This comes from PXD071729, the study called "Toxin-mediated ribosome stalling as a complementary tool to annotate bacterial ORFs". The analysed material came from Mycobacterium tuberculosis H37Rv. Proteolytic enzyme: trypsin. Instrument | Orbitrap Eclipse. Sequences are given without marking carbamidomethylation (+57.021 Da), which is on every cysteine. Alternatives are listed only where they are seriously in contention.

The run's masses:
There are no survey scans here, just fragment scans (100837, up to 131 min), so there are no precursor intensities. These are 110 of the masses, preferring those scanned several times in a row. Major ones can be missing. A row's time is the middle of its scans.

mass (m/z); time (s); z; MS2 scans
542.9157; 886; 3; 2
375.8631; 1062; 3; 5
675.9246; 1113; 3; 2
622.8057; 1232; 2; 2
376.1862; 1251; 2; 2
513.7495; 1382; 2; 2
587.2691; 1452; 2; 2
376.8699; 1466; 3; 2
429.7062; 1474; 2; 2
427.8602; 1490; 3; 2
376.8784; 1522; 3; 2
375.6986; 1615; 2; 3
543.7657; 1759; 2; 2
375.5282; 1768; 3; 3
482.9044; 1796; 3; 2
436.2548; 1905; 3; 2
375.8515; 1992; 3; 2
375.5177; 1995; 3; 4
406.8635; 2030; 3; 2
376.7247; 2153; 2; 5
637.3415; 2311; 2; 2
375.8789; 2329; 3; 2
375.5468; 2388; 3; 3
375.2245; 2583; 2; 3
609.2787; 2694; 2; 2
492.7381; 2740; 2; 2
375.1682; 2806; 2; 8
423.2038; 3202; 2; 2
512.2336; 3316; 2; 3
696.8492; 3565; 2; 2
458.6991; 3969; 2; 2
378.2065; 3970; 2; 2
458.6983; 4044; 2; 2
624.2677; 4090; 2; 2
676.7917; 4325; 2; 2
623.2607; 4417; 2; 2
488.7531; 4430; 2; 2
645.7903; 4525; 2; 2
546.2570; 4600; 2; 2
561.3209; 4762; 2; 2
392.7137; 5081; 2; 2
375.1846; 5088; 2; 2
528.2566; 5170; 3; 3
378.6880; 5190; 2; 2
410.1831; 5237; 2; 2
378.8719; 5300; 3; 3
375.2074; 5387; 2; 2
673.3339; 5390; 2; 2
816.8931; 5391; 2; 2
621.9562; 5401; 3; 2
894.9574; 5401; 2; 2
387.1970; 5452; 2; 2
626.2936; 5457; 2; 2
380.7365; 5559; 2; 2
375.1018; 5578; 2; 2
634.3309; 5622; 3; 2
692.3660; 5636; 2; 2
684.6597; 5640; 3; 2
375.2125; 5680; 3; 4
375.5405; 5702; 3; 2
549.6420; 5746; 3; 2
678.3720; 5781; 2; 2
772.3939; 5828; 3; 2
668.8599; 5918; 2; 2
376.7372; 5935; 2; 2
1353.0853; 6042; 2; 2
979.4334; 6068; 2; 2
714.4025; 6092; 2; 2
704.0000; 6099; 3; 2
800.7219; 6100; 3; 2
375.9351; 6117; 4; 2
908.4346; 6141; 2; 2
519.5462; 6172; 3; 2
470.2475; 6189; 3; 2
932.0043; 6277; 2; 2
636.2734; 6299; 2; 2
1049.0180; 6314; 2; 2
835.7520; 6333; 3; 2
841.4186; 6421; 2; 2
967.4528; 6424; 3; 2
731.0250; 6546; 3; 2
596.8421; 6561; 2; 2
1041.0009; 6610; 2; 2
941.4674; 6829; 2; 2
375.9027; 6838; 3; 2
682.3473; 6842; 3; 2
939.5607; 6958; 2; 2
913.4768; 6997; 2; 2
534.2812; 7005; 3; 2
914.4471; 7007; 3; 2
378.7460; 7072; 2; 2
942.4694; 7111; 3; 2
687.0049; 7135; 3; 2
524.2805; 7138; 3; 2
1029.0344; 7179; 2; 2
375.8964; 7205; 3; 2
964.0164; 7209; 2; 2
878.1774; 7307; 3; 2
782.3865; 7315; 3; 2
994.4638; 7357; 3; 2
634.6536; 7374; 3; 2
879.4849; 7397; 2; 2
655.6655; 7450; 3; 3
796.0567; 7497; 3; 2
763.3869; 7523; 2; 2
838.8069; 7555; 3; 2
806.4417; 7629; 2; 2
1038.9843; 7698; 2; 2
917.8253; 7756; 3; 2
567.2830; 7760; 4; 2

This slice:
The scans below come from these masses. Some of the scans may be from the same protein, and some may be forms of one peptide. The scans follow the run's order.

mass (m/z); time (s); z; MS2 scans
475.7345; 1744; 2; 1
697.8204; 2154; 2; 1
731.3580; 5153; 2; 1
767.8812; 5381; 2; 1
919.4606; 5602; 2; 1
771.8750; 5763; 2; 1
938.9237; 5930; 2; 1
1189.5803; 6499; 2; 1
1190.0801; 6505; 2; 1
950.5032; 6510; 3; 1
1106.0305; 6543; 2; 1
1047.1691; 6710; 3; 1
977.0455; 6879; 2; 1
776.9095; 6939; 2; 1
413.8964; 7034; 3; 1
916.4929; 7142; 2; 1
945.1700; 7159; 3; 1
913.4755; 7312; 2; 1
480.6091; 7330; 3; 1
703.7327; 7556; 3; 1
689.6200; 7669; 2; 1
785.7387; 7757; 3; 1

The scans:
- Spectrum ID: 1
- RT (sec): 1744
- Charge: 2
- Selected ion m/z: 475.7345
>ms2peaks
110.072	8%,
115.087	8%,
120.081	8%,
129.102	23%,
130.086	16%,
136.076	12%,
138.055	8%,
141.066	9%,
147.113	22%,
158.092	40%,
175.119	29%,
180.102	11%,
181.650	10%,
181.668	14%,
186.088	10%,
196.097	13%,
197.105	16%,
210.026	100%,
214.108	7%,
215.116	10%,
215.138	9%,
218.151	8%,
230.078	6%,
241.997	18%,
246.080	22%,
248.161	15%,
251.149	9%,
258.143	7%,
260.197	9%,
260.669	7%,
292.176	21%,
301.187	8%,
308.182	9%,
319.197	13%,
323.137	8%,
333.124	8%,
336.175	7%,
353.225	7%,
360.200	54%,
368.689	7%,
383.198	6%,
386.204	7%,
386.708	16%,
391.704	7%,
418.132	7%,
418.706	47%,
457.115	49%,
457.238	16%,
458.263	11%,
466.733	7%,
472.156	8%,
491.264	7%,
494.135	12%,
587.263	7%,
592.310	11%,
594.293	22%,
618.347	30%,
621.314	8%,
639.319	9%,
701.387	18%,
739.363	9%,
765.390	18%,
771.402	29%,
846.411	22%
Matches:
1. NAM(ox)DALATK, 99%
Source protein: Carboxypeptidase Rv3627c (Rv3627c, O06380)
What each peak is:
418.706  y8^2
158.092  a2
618.347  y6
129.102  y1-H2O
147.113  y1
701.387  y7-CH4SO
765.390  y7
130.086  y1-NH3
248.161  y2
319.197  y3
186.088  b2
301.187  y3-H2O
333.124  b3
466.733  prec-H2O^2
383.198  y7^2

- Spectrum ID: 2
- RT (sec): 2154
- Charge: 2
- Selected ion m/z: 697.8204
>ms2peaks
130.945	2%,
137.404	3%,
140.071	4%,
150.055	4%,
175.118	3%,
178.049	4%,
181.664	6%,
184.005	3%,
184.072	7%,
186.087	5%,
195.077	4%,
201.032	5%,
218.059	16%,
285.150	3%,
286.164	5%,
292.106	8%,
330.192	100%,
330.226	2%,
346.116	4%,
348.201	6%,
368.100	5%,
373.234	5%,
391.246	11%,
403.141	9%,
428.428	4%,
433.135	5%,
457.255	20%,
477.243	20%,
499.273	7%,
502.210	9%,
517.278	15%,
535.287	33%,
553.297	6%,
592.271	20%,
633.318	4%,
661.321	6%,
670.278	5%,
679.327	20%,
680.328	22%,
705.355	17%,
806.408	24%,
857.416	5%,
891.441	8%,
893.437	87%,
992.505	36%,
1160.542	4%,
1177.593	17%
Matches:
1. GCGQVSTIDGSTGR, 99%
Source protein: Conserved alanine valine rich protein (Rv3212, O05854)
What each peak is:
893.437  y9
992.505  y10
806.408  y8
477.243  y5
592.271  y6
705.355  y7
1177.593  y12
218.059  b2
502.210  b5
403.141  b4
186.087  internal-GQ
346.116  internal-CGQ
175.118  y1

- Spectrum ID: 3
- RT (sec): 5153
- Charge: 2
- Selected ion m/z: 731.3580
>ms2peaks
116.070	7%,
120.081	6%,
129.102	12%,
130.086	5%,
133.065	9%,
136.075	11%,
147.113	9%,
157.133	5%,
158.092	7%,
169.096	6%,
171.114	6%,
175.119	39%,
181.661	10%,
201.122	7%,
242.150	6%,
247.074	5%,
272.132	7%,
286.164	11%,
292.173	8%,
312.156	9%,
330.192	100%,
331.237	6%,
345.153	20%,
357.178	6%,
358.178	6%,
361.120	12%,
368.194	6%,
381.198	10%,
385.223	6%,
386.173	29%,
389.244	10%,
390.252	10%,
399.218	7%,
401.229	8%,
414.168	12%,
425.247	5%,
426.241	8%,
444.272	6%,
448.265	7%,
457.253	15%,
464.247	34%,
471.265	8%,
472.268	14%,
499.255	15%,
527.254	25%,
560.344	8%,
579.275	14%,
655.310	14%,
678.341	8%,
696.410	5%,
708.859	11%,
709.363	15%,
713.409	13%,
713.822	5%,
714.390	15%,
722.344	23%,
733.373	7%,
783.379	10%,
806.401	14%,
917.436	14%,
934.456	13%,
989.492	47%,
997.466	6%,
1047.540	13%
Matches: none found

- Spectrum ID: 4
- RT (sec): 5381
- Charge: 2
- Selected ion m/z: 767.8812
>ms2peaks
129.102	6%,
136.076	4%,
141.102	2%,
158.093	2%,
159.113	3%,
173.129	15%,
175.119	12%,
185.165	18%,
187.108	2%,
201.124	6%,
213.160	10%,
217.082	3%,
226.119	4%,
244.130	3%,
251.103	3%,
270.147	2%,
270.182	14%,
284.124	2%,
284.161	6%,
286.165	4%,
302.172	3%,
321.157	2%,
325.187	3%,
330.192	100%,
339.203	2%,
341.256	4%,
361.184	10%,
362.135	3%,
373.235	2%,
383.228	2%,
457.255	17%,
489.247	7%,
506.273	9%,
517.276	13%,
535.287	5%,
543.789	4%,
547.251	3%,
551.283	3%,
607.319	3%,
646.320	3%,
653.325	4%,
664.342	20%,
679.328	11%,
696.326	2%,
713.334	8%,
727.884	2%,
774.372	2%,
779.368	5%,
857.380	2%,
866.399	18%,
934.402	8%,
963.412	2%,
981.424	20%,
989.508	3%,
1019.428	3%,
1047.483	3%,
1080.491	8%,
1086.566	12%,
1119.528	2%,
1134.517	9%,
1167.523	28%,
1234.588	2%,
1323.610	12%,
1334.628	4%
Matches:
1. TVTVSICQVADGER, 99%
Source protein: Protein Rv0740 (Rv0740, O53803)
What each peak is:
173.129  a2
175.119  y1
361.184  y3
1134.517  y10
934.402  y8
201.124  b2
284.161  b3-H2O
1334.628  y12
646.320  y6
302.172  b3
1047.483  y9
547.251  y5
774.372  y7
158.093  y1-NH3
383.228  b4-H2O
Likely also present: LVGVSVDSDGTPAYR (2+, m/z 768.39): b2 213.160, b3 270.182, y4 506.273, y5 607.319, y6 664.342, y7 779.368, y8 866.399, y9 981.424, y10 1080.491, y11 1167.523

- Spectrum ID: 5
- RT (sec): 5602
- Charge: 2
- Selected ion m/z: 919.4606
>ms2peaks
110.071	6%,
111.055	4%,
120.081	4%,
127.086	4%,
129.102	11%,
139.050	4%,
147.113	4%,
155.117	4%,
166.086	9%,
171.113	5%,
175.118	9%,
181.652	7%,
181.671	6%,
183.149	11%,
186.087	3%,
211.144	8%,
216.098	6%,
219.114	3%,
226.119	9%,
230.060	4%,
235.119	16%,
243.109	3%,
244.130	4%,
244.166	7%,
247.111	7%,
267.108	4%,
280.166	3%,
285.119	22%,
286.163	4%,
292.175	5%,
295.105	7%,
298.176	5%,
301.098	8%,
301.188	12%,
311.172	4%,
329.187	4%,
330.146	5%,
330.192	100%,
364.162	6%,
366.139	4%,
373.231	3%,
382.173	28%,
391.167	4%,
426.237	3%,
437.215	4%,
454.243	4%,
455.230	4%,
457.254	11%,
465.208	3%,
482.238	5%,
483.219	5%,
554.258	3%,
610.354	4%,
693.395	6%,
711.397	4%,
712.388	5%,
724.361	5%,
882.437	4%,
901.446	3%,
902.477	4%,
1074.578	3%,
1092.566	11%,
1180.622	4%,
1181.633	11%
Matches:
1. AGQGSVM(ox)VPISAGLATPHE, 90%
Source protein: Putative lipoprotein LpqE (lpqE, P9WK63)
What each peak is:
382.173  y3
285.119  y2
1092.566  y11
226.119  internal-GSV-H2O
364.162  y3-H2O
110.071  immonium H
216.098  internal-SAG
298.176  internal-PIS
483.219  y4
724.361  y7
482.238  b6-H2O
244.130  internal-GSV
882.437  y9
391.167  internal-GSVM(ox)
111.055  b2-H2O
267.108  y2-H2O
554.258  y5
280.166  internal-PIS-H2O
426.237  internal-PISAG
243.109  internal-GQG
465.208  y4-H2O

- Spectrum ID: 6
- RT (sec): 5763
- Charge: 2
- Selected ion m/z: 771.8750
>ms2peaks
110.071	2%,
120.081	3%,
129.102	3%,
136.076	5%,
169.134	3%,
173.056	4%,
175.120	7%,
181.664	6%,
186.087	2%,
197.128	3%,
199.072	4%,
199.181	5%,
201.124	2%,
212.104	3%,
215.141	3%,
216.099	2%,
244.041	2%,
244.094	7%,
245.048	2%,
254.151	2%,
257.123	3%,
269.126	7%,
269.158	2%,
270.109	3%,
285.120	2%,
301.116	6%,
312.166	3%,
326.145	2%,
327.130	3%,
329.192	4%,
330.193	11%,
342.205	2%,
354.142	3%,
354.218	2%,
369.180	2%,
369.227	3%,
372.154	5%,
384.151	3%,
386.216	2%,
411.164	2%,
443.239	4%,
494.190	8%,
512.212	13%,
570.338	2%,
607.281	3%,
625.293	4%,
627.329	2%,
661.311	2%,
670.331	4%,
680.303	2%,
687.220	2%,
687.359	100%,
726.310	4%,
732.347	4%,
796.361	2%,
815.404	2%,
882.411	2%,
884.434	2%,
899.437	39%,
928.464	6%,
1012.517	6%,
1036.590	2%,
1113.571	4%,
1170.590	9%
Matches: unassigned
Several fragments fit a peptide of similar m/z: DGAGAGTIPDPFGGPGR (2+, m/z 771.37): b2 173.056, y1 175.120, b3 244.094, b4 301.116, y3 329.192, b5 372.154, y4 386.216, y5 443.239, y7 687.359, y9 899.437, y10 1012.517, y11 1113.571, y12 1170.590

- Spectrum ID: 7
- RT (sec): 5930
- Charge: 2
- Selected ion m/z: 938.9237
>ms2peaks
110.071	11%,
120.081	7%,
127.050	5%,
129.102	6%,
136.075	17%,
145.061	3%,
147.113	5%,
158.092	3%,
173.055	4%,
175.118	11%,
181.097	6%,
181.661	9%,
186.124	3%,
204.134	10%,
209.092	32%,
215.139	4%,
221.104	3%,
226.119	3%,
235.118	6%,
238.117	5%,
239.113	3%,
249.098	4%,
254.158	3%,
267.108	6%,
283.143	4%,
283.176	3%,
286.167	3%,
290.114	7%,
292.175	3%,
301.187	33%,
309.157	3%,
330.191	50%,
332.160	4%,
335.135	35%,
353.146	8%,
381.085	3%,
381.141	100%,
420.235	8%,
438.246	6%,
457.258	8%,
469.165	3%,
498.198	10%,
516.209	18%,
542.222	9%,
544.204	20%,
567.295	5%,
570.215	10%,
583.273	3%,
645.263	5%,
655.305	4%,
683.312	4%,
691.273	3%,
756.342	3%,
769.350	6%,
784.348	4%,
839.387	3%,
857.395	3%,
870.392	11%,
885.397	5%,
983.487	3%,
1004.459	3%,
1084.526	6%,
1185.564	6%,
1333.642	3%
Matches: unassigned

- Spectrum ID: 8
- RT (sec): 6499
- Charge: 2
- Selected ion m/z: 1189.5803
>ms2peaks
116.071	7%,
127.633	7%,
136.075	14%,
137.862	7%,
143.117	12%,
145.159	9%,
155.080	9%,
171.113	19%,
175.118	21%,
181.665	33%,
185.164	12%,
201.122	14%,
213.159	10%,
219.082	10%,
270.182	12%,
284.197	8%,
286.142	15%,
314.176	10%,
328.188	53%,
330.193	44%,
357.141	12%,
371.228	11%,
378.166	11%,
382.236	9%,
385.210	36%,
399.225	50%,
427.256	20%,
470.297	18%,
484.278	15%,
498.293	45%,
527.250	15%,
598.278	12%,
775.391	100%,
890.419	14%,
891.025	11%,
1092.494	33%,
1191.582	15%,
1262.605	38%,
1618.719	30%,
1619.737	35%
Matches:
1. VDIVAVYPGSDAVAMDACVAAGAR, 90%
Source protein: L-asparaginase (ansA, P9WPX5)
What each peak is:
775.391  y8
328.188  b3
399.225  internal-DIVA
498.293  b5
1262.605  y13
1092.494  y11
1618.719  y17
175.118  y1
427.256  b4
171.113  internal-VA
470.297  a5
527.250  internal-PGSDAV
286.142  internal-DAV
136.075  immonium Y
890.419  y9
270.182  internal-VAV
185.164  internal-IV-CO
143.117  internal-VA-CO
357.141  internal-PGSD
213.159  internal-IV
284.197  internal-IVA

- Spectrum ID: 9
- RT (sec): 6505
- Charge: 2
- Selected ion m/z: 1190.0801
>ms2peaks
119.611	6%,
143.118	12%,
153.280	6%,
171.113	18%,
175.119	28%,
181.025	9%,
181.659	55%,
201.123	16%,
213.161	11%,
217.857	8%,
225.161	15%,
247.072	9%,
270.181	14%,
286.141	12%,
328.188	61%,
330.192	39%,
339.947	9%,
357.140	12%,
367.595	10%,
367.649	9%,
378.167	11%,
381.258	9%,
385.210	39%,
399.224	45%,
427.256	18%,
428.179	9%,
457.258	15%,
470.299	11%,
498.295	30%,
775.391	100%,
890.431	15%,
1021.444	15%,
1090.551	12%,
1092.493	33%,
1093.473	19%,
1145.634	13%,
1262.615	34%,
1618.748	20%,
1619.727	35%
Matches:
1. VDIVAVYPGSDAVAMDACVAAGAR selected as M+1, 90%
Source protein: L-asparaginase (ansA, P9WPX5)
What each peak is:
775.391  y8
328.188  b3
399.224  internal-DIVA
1262.615  y13
1092.493  y11
498.295  b5
175.119  y1
1618.748  y17
171.113  internal-VA
427.256  b4
890.431  y9
1021.444  y10
270.181  internal-VAV
286.141  internal-DAV
357.140  internal-PGSD
143.118  internal-VA-CO
470.299  a5
213.161  internal-IV
428.179  internal-PGSDA

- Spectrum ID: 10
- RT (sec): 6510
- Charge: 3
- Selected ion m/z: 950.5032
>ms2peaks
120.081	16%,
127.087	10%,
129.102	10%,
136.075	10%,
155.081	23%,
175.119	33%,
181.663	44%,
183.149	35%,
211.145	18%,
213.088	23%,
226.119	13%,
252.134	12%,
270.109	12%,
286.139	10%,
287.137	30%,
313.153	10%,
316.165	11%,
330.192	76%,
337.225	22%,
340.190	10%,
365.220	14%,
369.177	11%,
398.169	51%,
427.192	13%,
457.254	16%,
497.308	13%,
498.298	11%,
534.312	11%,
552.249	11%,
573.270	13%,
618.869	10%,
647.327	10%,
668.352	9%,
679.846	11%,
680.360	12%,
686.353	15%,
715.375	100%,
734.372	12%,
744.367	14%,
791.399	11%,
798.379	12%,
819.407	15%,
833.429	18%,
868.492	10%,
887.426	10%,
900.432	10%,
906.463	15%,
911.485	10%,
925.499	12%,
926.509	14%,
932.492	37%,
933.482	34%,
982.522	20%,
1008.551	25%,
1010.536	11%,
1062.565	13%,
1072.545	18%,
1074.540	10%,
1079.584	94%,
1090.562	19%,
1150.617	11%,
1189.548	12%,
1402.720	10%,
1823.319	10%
Matches:
1. LPASGM(ox)LFVGTPDGQIVAPGPLPSNQAAK, 90%
Source protein: Putative lipoprotein LpqE (lpqE, P9WK63)
What each peak is:
715.375  y7
1079.584  y11
398.169  internal-PDGQ
932.492  b9
183.149  a2
982.522  y10
1090.562  b11
1072.545  b11-H2O
211.145  b2
833.429  b8
120.081  immonium F
686.353  b7
365.220  internal-PGPL
926.509  y9 isotope
427.192  internal-PSNQ
573.270  b6
226.119  internal-APG
1062.565  y11-NH3
925.499  y9
252.134  internal-PGP
270.109  internal-PDG
1150.617  y12
129.102  y1-H2O
868.492  b9-CH4SO
313.153  internal-PASG
668.352  b7-H2O

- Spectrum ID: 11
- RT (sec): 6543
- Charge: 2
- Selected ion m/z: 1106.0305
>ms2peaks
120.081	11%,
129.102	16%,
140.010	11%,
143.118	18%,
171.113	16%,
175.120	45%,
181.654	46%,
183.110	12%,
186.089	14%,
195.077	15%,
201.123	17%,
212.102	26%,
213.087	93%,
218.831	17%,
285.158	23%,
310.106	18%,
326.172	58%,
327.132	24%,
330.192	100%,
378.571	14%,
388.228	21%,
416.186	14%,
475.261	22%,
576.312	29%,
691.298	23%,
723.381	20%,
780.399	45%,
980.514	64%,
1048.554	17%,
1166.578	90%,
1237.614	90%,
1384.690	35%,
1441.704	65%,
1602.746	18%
Matches:
1. VANPDLCGFAGESLGFTSGGVR, 99%
Source protein: L-asparaginase (ansA, P9WPX5)
What each peak is:
213.087  internal-PD
1166.578  y12
1237.614  y13
1441.704  y15
980.514  y10
326.172  internal-PDL
175.120  y1
780.399  y8
1384.690  y14
576.312  y6
212.102  internal-NP
327.132  internal-NPD
285.158  b3
475.261  y5
388.228  y4
723.381  y7
143.118  a2
201.123  internal-SL
171.113  b2
120.081  immonium F

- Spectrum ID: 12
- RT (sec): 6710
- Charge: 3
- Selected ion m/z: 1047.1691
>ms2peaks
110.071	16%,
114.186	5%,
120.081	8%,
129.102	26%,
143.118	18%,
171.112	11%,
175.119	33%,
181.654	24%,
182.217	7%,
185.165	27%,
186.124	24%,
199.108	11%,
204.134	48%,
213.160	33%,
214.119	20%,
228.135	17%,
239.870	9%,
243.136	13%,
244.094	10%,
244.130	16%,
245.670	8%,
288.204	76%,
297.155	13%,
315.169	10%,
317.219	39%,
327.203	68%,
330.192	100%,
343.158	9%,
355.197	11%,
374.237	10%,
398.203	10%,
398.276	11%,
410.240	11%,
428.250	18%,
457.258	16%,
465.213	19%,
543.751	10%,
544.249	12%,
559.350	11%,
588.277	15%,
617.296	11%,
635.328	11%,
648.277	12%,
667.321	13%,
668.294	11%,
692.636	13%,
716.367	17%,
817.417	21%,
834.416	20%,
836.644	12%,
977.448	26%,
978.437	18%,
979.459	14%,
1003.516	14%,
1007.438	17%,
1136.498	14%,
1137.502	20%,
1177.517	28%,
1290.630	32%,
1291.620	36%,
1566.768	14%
Matches:
1. GLQSGCTLESAAASSAAVSVLEACTNQADLR selected as M+2, 90%
Source protein: Conserved alanine valine rich protein (Rv3212, O05854)
What each peak is:
288.204  y2
175.119  y1
1290.630  y11
1177.517  y10
977.448  y8
817.417  y7
214.119  internal-AAA
143.118  a2
716.367  y6
171.112  b2

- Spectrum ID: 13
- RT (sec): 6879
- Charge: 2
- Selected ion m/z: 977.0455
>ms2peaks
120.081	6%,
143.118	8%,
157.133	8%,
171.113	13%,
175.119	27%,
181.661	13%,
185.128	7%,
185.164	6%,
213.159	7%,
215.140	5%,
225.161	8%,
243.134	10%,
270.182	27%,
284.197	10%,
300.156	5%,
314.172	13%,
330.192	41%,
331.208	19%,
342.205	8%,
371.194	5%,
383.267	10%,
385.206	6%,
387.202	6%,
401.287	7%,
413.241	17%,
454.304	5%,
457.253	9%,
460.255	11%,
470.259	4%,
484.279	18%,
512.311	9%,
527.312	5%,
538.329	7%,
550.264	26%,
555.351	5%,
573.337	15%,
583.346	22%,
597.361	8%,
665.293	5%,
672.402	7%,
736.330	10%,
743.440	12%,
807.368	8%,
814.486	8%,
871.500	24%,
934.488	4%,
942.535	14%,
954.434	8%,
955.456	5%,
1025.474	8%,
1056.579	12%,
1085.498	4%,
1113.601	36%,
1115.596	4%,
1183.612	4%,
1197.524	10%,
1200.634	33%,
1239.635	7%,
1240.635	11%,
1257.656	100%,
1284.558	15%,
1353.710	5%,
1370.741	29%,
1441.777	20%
Matches:
1. AVVLEALGSGNAGAAVIEGVR, 99%
Source protein: L-asparaginase (ansA, P9WPX5)
What each peak is:
1257.656  y14
1113.601  y12
1200.634  y13
1370.741  y15
270.182  b3
175.119  y1
871.500  y9
583.346  b6
1441.777  y16
331.208  y3
413.241  internal-VLEA
573.337  y5
942.535  y10
171.113  b2
314.172  internal-LEA
1056.579  y11
743.440  y7
1240.635  y14-NH3
460.255  y4
243.134  internal-LE
383.267  b4
284.197  internal-AVI
512.311  b5
157.133  internal-AL-CO
143.118  a2
342.205  internal-VLE
814.486  y8
672.402  y6
185.128  internal-AL
213.159  internal-VL
1239.635  y14-H2O
185.164  internal-VL-CO
300.156  internal-IEG
1353.710  y15-NH3
371.194  internal-EALG
215.140  internal-LE-CO
555.351  a6
1183.612  y13-NH3

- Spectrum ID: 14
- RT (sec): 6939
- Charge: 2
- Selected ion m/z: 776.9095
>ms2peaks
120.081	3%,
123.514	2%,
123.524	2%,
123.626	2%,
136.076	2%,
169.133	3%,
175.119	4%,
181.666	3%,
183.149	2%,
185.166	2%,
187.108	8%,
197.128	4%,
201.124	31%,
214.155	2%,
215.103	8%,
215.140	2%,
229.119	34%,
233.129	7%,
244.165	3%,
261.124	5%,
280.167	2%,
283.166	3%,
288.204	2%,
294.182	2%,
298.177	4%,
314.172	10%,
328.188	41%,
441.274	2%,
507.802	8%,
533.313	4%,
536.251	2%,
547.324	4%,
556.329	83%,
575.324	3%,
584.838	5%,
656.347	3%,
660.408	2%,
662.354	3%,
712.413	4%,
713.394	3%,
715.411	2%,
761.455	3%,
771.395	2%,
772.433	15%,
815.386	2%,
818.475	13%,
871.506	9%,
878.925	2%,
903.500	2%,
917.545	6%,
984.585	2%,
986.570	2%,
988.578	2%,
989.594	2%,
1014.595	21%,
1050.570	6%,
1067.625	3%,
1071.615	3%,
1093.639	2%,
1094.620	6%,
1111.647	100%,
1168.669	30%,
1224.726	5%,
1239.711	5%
Matches:
1. LEPYFQISAM(ox)LPK, 90%
Source protein: Protein Rv0740 (Rv0740, O53803)
What each peak is:
1050.570  y9
662.354  y6
244.165  y2
120.081  immonium F
575.324  y5
903.500  y8
215.140  a2
986.570  y9-CH4SO
136.076  immonium Y
Likely also present: DVVAPSLVGGLAGEIR (2+, m/z 776.94): y1 175.119, b2 215.103, y2 288.204, b3 314.172, y7 715.411, y8 772.433, y9 871.506, y10 984.585, y11 1071.615, y12 1168.669, y13 1239.711

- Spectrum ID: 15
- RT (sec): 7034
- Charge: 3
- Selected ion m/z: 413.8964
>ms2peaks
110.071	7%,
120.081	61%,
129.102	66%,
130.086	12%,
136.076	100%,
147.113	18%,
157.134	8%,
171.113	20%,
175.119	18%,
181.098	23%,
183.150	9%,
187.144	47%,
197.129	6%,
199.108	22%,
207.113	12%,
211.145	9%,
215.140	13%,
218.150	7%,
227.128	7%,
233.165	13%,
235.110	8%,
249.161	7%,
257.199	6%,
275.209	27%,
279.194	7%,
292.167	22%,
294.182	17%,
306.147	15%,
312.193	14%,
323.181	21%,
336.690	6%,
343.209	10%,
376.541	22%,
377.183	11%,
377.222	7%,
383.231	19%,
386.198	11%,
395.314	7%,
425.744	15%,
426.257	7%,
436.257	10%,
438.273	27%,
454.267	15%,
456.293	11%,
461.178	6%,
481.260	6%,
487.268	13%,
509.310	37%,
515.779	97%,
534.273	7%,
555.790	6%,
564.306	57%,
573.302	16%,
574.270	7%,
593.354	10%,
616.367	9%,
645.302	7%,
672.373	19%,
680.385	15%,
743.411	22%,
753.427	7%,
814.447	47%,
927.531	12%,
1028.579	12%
Matches:
1. FLEPHDLAVAK, 90%
Source protein: DUF6036 domain-containing protein (Rv0743c, I6WZ83)
What each peak is:
129.102  y1-H2O
120.081  immonium F
147.113  y1
425.744  y8^2
233.165  a2
130.086  y1-NH3
616.367  y6
110.071  immonium H
218.150  y2
753.427  y7
481.260  y9-H2O^2
Likely also present: LPTIAAYAYKK (3+, m/z 413.58): b2 211.145, y2 275.209, b3 312.193, y3 438.273, y4 509.310, y5 672.373, y6 743.411, y7 814.447, y8 927.531, y9 1028.579

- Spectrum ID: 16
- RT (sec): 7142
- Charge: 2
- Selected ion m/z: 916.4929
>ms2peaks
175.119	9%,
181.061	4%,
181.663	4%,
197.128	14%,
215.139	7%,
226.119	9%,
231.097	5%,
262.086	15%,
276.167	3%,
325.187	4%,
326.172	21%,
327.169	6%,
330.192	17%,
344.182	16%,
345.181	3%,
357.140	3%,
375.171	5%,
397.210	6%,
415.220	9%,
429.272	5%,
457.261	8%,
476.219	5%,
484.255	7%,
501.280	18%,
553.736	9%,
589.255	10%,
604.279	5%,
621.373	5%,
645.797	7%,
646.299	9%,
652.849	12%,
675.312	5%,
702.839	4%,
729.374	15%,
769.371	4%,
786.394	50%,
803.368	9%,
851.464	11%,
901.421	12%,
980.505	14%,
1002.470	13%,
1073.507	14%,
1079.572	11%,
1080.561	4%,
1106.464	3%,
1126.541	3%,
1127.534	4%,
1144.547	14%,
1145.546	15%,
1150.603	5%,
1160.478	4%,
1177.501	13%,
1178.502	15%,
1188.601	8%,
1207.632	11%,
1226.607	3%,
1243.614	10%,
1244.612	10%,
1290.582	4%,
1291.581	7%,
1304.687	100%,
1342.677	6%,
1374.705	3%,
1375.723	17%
Matches:
1. LTEIAPGAVETEFSLVR, 99%
Source protein: Uncharacterized oxidoreductase Rv0484c (Rv0484c, P9WGR5)
What each peak is:
1304.687  y12
326.172  b3-H2O
1375.723  y13
344.182  b3
197.128  b2-H2O
980.505  y8
652.849  y12^2
1207.632  y11
1079.572  y9
851.464  y7
175.119  y1
226.119  internal-APG
415.220  internal-TEIA
457.261  b4
215.139  b2
621.373  y5
429.272  a4
1150.603  y10
325.187  internal-PGAV
Likely also present: NM(ox)ITGAAQMDGAILVVAATDGPMPQTR (3+, m/z 915.79): b2 262.086, y2 276.167, b3 375.171, b4 476.219, y4 501.280, b6 604.279, b7 675.312, y6 729.374, y7 786.394, b8 803.368, y8 901.421, y9 1002.470, y10 1073.507, b11 1106.464, y11 1144.547, b12 1177.501, y12 1243.614, b13 1290.582, y13 1342.677

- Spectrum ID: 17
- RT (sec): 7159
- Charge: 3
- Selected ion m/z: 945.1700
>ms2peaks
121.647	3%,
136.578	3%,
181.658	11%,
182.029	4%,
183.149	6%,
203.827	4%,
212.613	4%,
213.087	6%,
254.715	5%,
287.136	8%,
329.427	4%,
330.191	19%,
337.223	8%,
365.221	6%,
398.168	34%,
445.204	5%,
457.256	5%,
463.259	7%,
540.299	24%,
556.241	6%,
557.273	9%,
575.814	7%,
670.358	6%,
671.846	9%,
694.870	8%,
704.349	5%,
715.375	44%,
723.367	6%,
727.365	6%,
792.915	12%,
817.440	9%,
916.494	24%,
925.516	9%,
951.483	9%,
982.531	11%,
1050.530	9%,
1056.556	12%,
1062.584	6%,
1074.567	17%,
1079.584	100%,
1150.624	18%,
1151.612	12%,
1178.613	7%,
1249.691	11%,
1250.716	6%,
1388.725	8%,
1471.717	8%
Relative to scan 10, this peptide measures about 16.00 Da lighter. Shared peaks include scan 10's y7, y9, y10, y11 and y12. Moved by the same mass: that scan's b6 to 557.273, b7 to 670.358, b9 to 916.494, b11 to 1074.567.
Matches:
1. LPASGMLFVGTPDGQIVAPGPLPSNQAAK, 90%
Source protein: Putative lipoprotein LpqE (lpqE, P9WK63)
What each peak is:
1079.584  y11
715.375  y7
398.168  internal-PDGQ
540.299  y11^2
916.494  b9
1150.624  y12
1074.567  b11
1056.556  b11-H2O
982.531  y10
1249.691  y13
925.516  y9
557.273  b6
1471.717  b15
575.814  y12^2
463.259  y9^2
183.149  a2
670.358  b7
213.087  internal-PD
365.221  internal-PGPL

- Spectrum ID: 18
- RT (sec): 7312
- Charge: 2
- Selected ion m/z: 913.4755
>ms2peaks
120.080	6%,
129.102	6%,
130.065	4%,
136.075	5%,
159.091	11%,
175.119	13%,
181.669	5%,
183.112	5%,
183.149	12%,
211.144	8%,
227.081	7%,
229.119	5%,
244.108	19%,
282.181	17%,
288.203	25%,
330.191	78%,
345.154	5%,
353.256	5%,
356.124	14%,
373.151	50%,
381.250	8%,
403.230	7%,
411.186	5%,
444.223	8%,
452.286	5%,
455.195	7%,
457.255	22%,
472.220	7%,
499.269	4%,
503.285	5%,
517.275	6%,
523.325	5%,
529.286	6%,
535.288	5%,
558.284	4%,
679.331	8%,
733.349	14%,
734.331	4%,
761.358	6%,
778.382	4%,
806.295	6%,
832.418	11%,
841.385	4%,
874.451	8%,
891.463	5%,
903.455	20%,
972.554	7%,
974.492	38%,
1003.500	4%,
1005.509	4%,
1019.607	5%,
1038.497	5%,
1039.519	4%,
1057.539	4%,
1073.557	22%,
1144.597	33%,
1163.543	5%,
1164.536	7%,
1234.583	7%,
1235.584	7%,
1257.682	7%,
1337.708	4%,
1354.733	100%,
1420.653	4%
Matches:
1. WGEVPIAVAAVTNDDLR, 99%
Source protein: Probable fatty-acid-CoA ligase FadD5 (Fatty-acid-CoA synthetase) (Fatty-acid-CoA synthase) (fadD5, O07411)
What each peak is:
1354.733  y13
373.151  b3
974.492  y9
1144.597  y11
288.203  y2
1073.557  y10
903.455  y8
244.108  b2
282.181  internal-PIA
733.349  y6
175.119  y1
183.149  internal-PI-CO
832.418  y7
159.091  immonium W
444.223  a4
211.144  internal-PI
381.250  internal-VPIA
1257.682  y12
403.230  y3
472.220  b4
229.119  internal-EV
523.325  internal-PIAVAA
345.154  a3
452.286  internal-PIAVA
1337.708  y13-NH3

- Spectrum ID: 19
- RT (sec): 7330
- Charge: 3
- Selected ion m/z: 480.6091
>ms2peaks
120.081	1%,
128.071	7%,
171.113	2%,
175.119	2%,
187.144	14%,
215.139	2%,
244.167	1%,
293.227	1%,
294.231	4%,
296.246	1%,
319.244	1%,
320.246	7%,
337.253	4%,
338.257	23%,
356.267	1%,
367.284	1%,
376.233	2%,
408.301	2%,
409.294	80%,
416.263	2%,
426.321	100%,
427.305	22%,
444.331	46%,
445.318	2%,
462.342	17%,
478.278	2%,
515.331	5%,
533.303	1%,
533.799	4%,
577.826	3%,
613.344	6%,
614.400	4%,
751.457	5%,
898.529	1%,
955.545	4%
Matches:
1. TLAAQGFHVVAVAR, 90%
Source protein: Uncharacterized oxidoreductase Rv0484c (Rv0484c, P9WGR5)
What each peak is:
187.144  a2
613.344  y12^2
751.457  y7
515.331  y5
955.545  y9
533.799  y10-NH3^2
614.400  y6
577.826  y11^2
376.233  y7^2
215.139  b2
416.263  y4
175.119  y1
478.278  y9^2
120.081  immonium F
898.529  y8

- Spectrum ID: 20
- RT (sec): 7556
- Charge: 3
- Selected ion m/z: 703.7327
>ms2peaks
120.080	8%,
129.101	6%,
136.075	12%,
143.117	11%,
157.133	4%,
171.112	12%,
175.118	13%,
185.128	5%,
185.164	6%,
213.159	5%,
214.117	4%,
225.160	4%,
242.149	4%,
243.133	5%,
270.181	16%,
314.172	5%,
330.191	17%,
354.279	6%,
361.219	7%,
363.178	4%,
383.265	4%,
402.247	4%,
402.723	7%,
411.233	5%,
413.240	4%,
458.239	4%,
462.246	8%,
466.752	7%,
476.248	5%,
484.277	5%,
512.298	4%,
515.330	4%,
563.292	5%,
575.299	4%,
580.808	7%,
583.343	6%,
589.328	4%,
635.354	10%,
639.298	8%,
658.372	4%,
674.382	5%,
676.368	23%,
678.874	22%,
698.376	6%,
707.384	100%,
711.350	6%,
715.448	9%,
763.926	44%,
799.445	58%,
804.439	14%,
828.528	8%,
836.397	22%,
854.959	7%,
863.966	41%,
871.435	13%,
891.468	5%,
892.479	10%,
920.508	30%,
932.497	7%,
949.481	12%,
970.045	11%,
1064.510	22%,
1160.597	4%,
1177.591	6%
Compared with scan 13, this peptide measures about 156.10 Da heavier. Shared peaks include that scan's b2, b3, b4, b6 and y1.
Matches:
1. AVVLEALGSGNAGAAVIEGVRR, 90%
Source protein: L-asparaginase (ansA, P9WPX5)
What each peak is:
707.384  y15^2
799.445  y17^2
763.926  y16^2
863.966  y18^2
920.508  y19^2
678.874  y14^2
270.181  b3
175.118  y1
171.112  b2
143.117  a2
970.045  y20^2
635.354  y13^2
854.959  y18-H2O^2
583.343  b6
698.376  y15-H2O^2
185.164  internal-VL-CO
185.128  internal-AL
213.159  internal-VL
314.172  internal-LEA
243.133  internal-LE
157.133  internal-AL-CO
413.240  internal-VLEA
242.149  internal-ALG
383.265  b4

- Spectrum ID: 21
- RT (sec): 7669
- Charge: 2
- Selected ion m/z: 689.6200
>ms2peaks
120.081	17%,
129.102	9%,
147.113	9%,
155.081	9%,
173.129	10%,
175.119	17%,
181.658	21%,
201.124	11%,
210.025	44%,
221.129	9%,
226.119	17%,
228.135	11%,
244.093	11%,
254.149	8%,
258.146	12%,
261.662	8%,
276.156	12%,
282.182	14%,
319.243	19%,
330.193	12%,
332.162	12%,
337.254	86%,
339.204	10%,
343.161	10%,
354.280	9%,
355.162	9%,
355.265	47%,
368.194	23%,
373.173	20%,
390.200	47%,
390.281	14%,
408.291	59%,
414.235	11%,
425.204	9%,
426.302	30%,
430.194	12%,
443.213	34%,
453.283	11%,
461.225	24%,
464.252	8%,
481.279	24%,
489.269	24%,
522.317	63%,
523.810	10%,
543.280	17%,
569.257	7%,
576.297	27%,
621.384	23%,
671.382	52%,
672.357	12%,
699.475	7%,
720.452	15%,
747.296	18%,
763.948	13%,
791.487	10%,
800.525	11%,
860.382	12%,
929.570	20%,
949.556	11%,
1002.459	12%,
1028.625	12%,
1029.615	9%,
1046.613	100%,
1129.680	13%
Matches: unknown

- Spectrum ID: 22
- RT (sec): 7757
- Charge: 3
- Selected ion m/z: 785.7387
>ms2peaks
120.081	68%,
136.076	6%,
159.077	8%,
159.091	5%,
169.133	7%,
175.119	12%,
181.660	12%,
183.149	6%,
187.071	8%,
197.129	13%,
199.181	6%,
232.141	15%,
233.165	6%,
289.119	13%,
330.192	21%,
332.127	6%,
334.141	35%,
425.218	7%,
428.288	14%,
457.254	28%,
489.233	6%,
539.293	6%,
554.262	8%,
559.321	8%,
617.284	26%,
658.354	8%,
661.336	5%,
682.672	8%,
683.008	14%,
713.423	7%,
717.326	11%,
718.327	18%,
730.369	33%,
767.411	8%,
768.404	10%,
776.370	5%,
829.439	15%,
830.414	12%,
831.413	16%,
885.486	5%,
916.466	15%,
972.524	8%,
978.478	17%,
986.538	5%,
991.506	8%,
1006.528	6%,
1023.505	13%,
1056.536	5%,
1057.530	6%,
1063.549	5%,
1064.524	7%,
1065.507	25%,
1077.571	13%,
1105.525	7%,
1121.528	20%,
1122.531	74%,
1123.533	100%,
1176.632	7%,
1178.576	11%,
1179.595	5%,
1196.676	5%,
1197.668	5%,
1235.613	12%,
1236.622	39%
Matches: unknown

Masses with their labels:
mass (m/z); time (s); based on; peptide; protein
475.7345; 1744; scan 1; NAM(ox)DALATK; Rv3627c
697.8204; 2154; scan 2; GCGQVSTIDGSTGR; Conserved alanine valine rich protein (O05854)
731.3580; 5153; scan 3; unknown; -
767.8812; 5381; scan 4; TVTVSICQVADGER; Rv0740
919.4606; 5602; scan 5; AGQGSVM(ox)VPISAGLATPHE; lpqE
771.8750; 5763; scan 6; unknown; -
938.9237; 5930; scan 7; unknown; -
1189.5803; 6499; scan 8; VDIVAVYPGSDAVAMDACVAAGAR; ansA
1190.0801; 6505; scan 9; VDIVAVYPGSDAVAMDACVAAGAR selected as M+1; ansA
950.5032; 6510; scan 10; LPASGM(ox)LFVGTPDGQIVAPGPLPSNQAAK; lpqE
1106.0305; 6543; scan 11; VANPDLCGFAGESLGFTSGGVR; ansA
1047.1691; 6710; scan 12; GLQSGCTLESAAASSAAVSVLEACTNQADLR selected as M+2; Conserved alanine valine rich protein (O05854)
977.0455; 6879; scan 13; AVVLEALGSGNAGAAVIEGVR; ansA
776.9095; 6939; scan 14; LEPYFQISAM(ox)LPK; Rv0740
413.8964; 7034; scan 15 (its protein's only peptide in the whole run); FLEPHDLAVAK; DUF6036 domain-containing protein (I6WZ83) (rests on one peptide)
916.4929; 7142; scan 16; LTEIAPGAVETEFSLVR; Rv0484c
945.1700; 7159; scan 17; LPASGMLFVGTPDGQIVAPGPLPSNQAAK; lpqE
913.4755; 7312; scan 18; WGEVPIAVAAVTNDDLR; fadD5
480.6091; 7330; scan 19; TLAAQGFHVVAVAR; Rv0484c
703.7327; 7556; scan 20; AVVLEALGSGNAGAAVIEGVRR; ansA
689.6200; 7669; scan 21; unknown; -
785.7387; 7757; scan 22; unknown; -

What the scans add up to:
- Scans 2 and 12: 2 peptides of Conserved alanine valine rich protein (Rv3212, O05854). These scans cover residues 128-141 and 197-227 of its 407 residues.
- Scans 4 and 14: 2 peptides of Protein Rv0740 (Rv0740, O53803). These scans cover residues 19-31 and 62-75 of its 202 residues.
- Scans 5, 10 and 17: 2 peptides of Putative lipoprotein LpqE (lpqE, P9WK63). These scans cover residues 112-140 and 164-182 of its 182 residues.
- Scans 8, 9, 11, 13 and 20: 4 peptides of L-asparaginase (ansA, P9WPX5). These scans cover residues 158-179 and 200-245 of its 315 residues.
- Scans 16 and 19: 2 peptides of Uncharacterized oxidoreductase Rv0484c (Rv0484c, P9WGR5). These scans cover residues 27-40 and 174-190 of its 251 residues.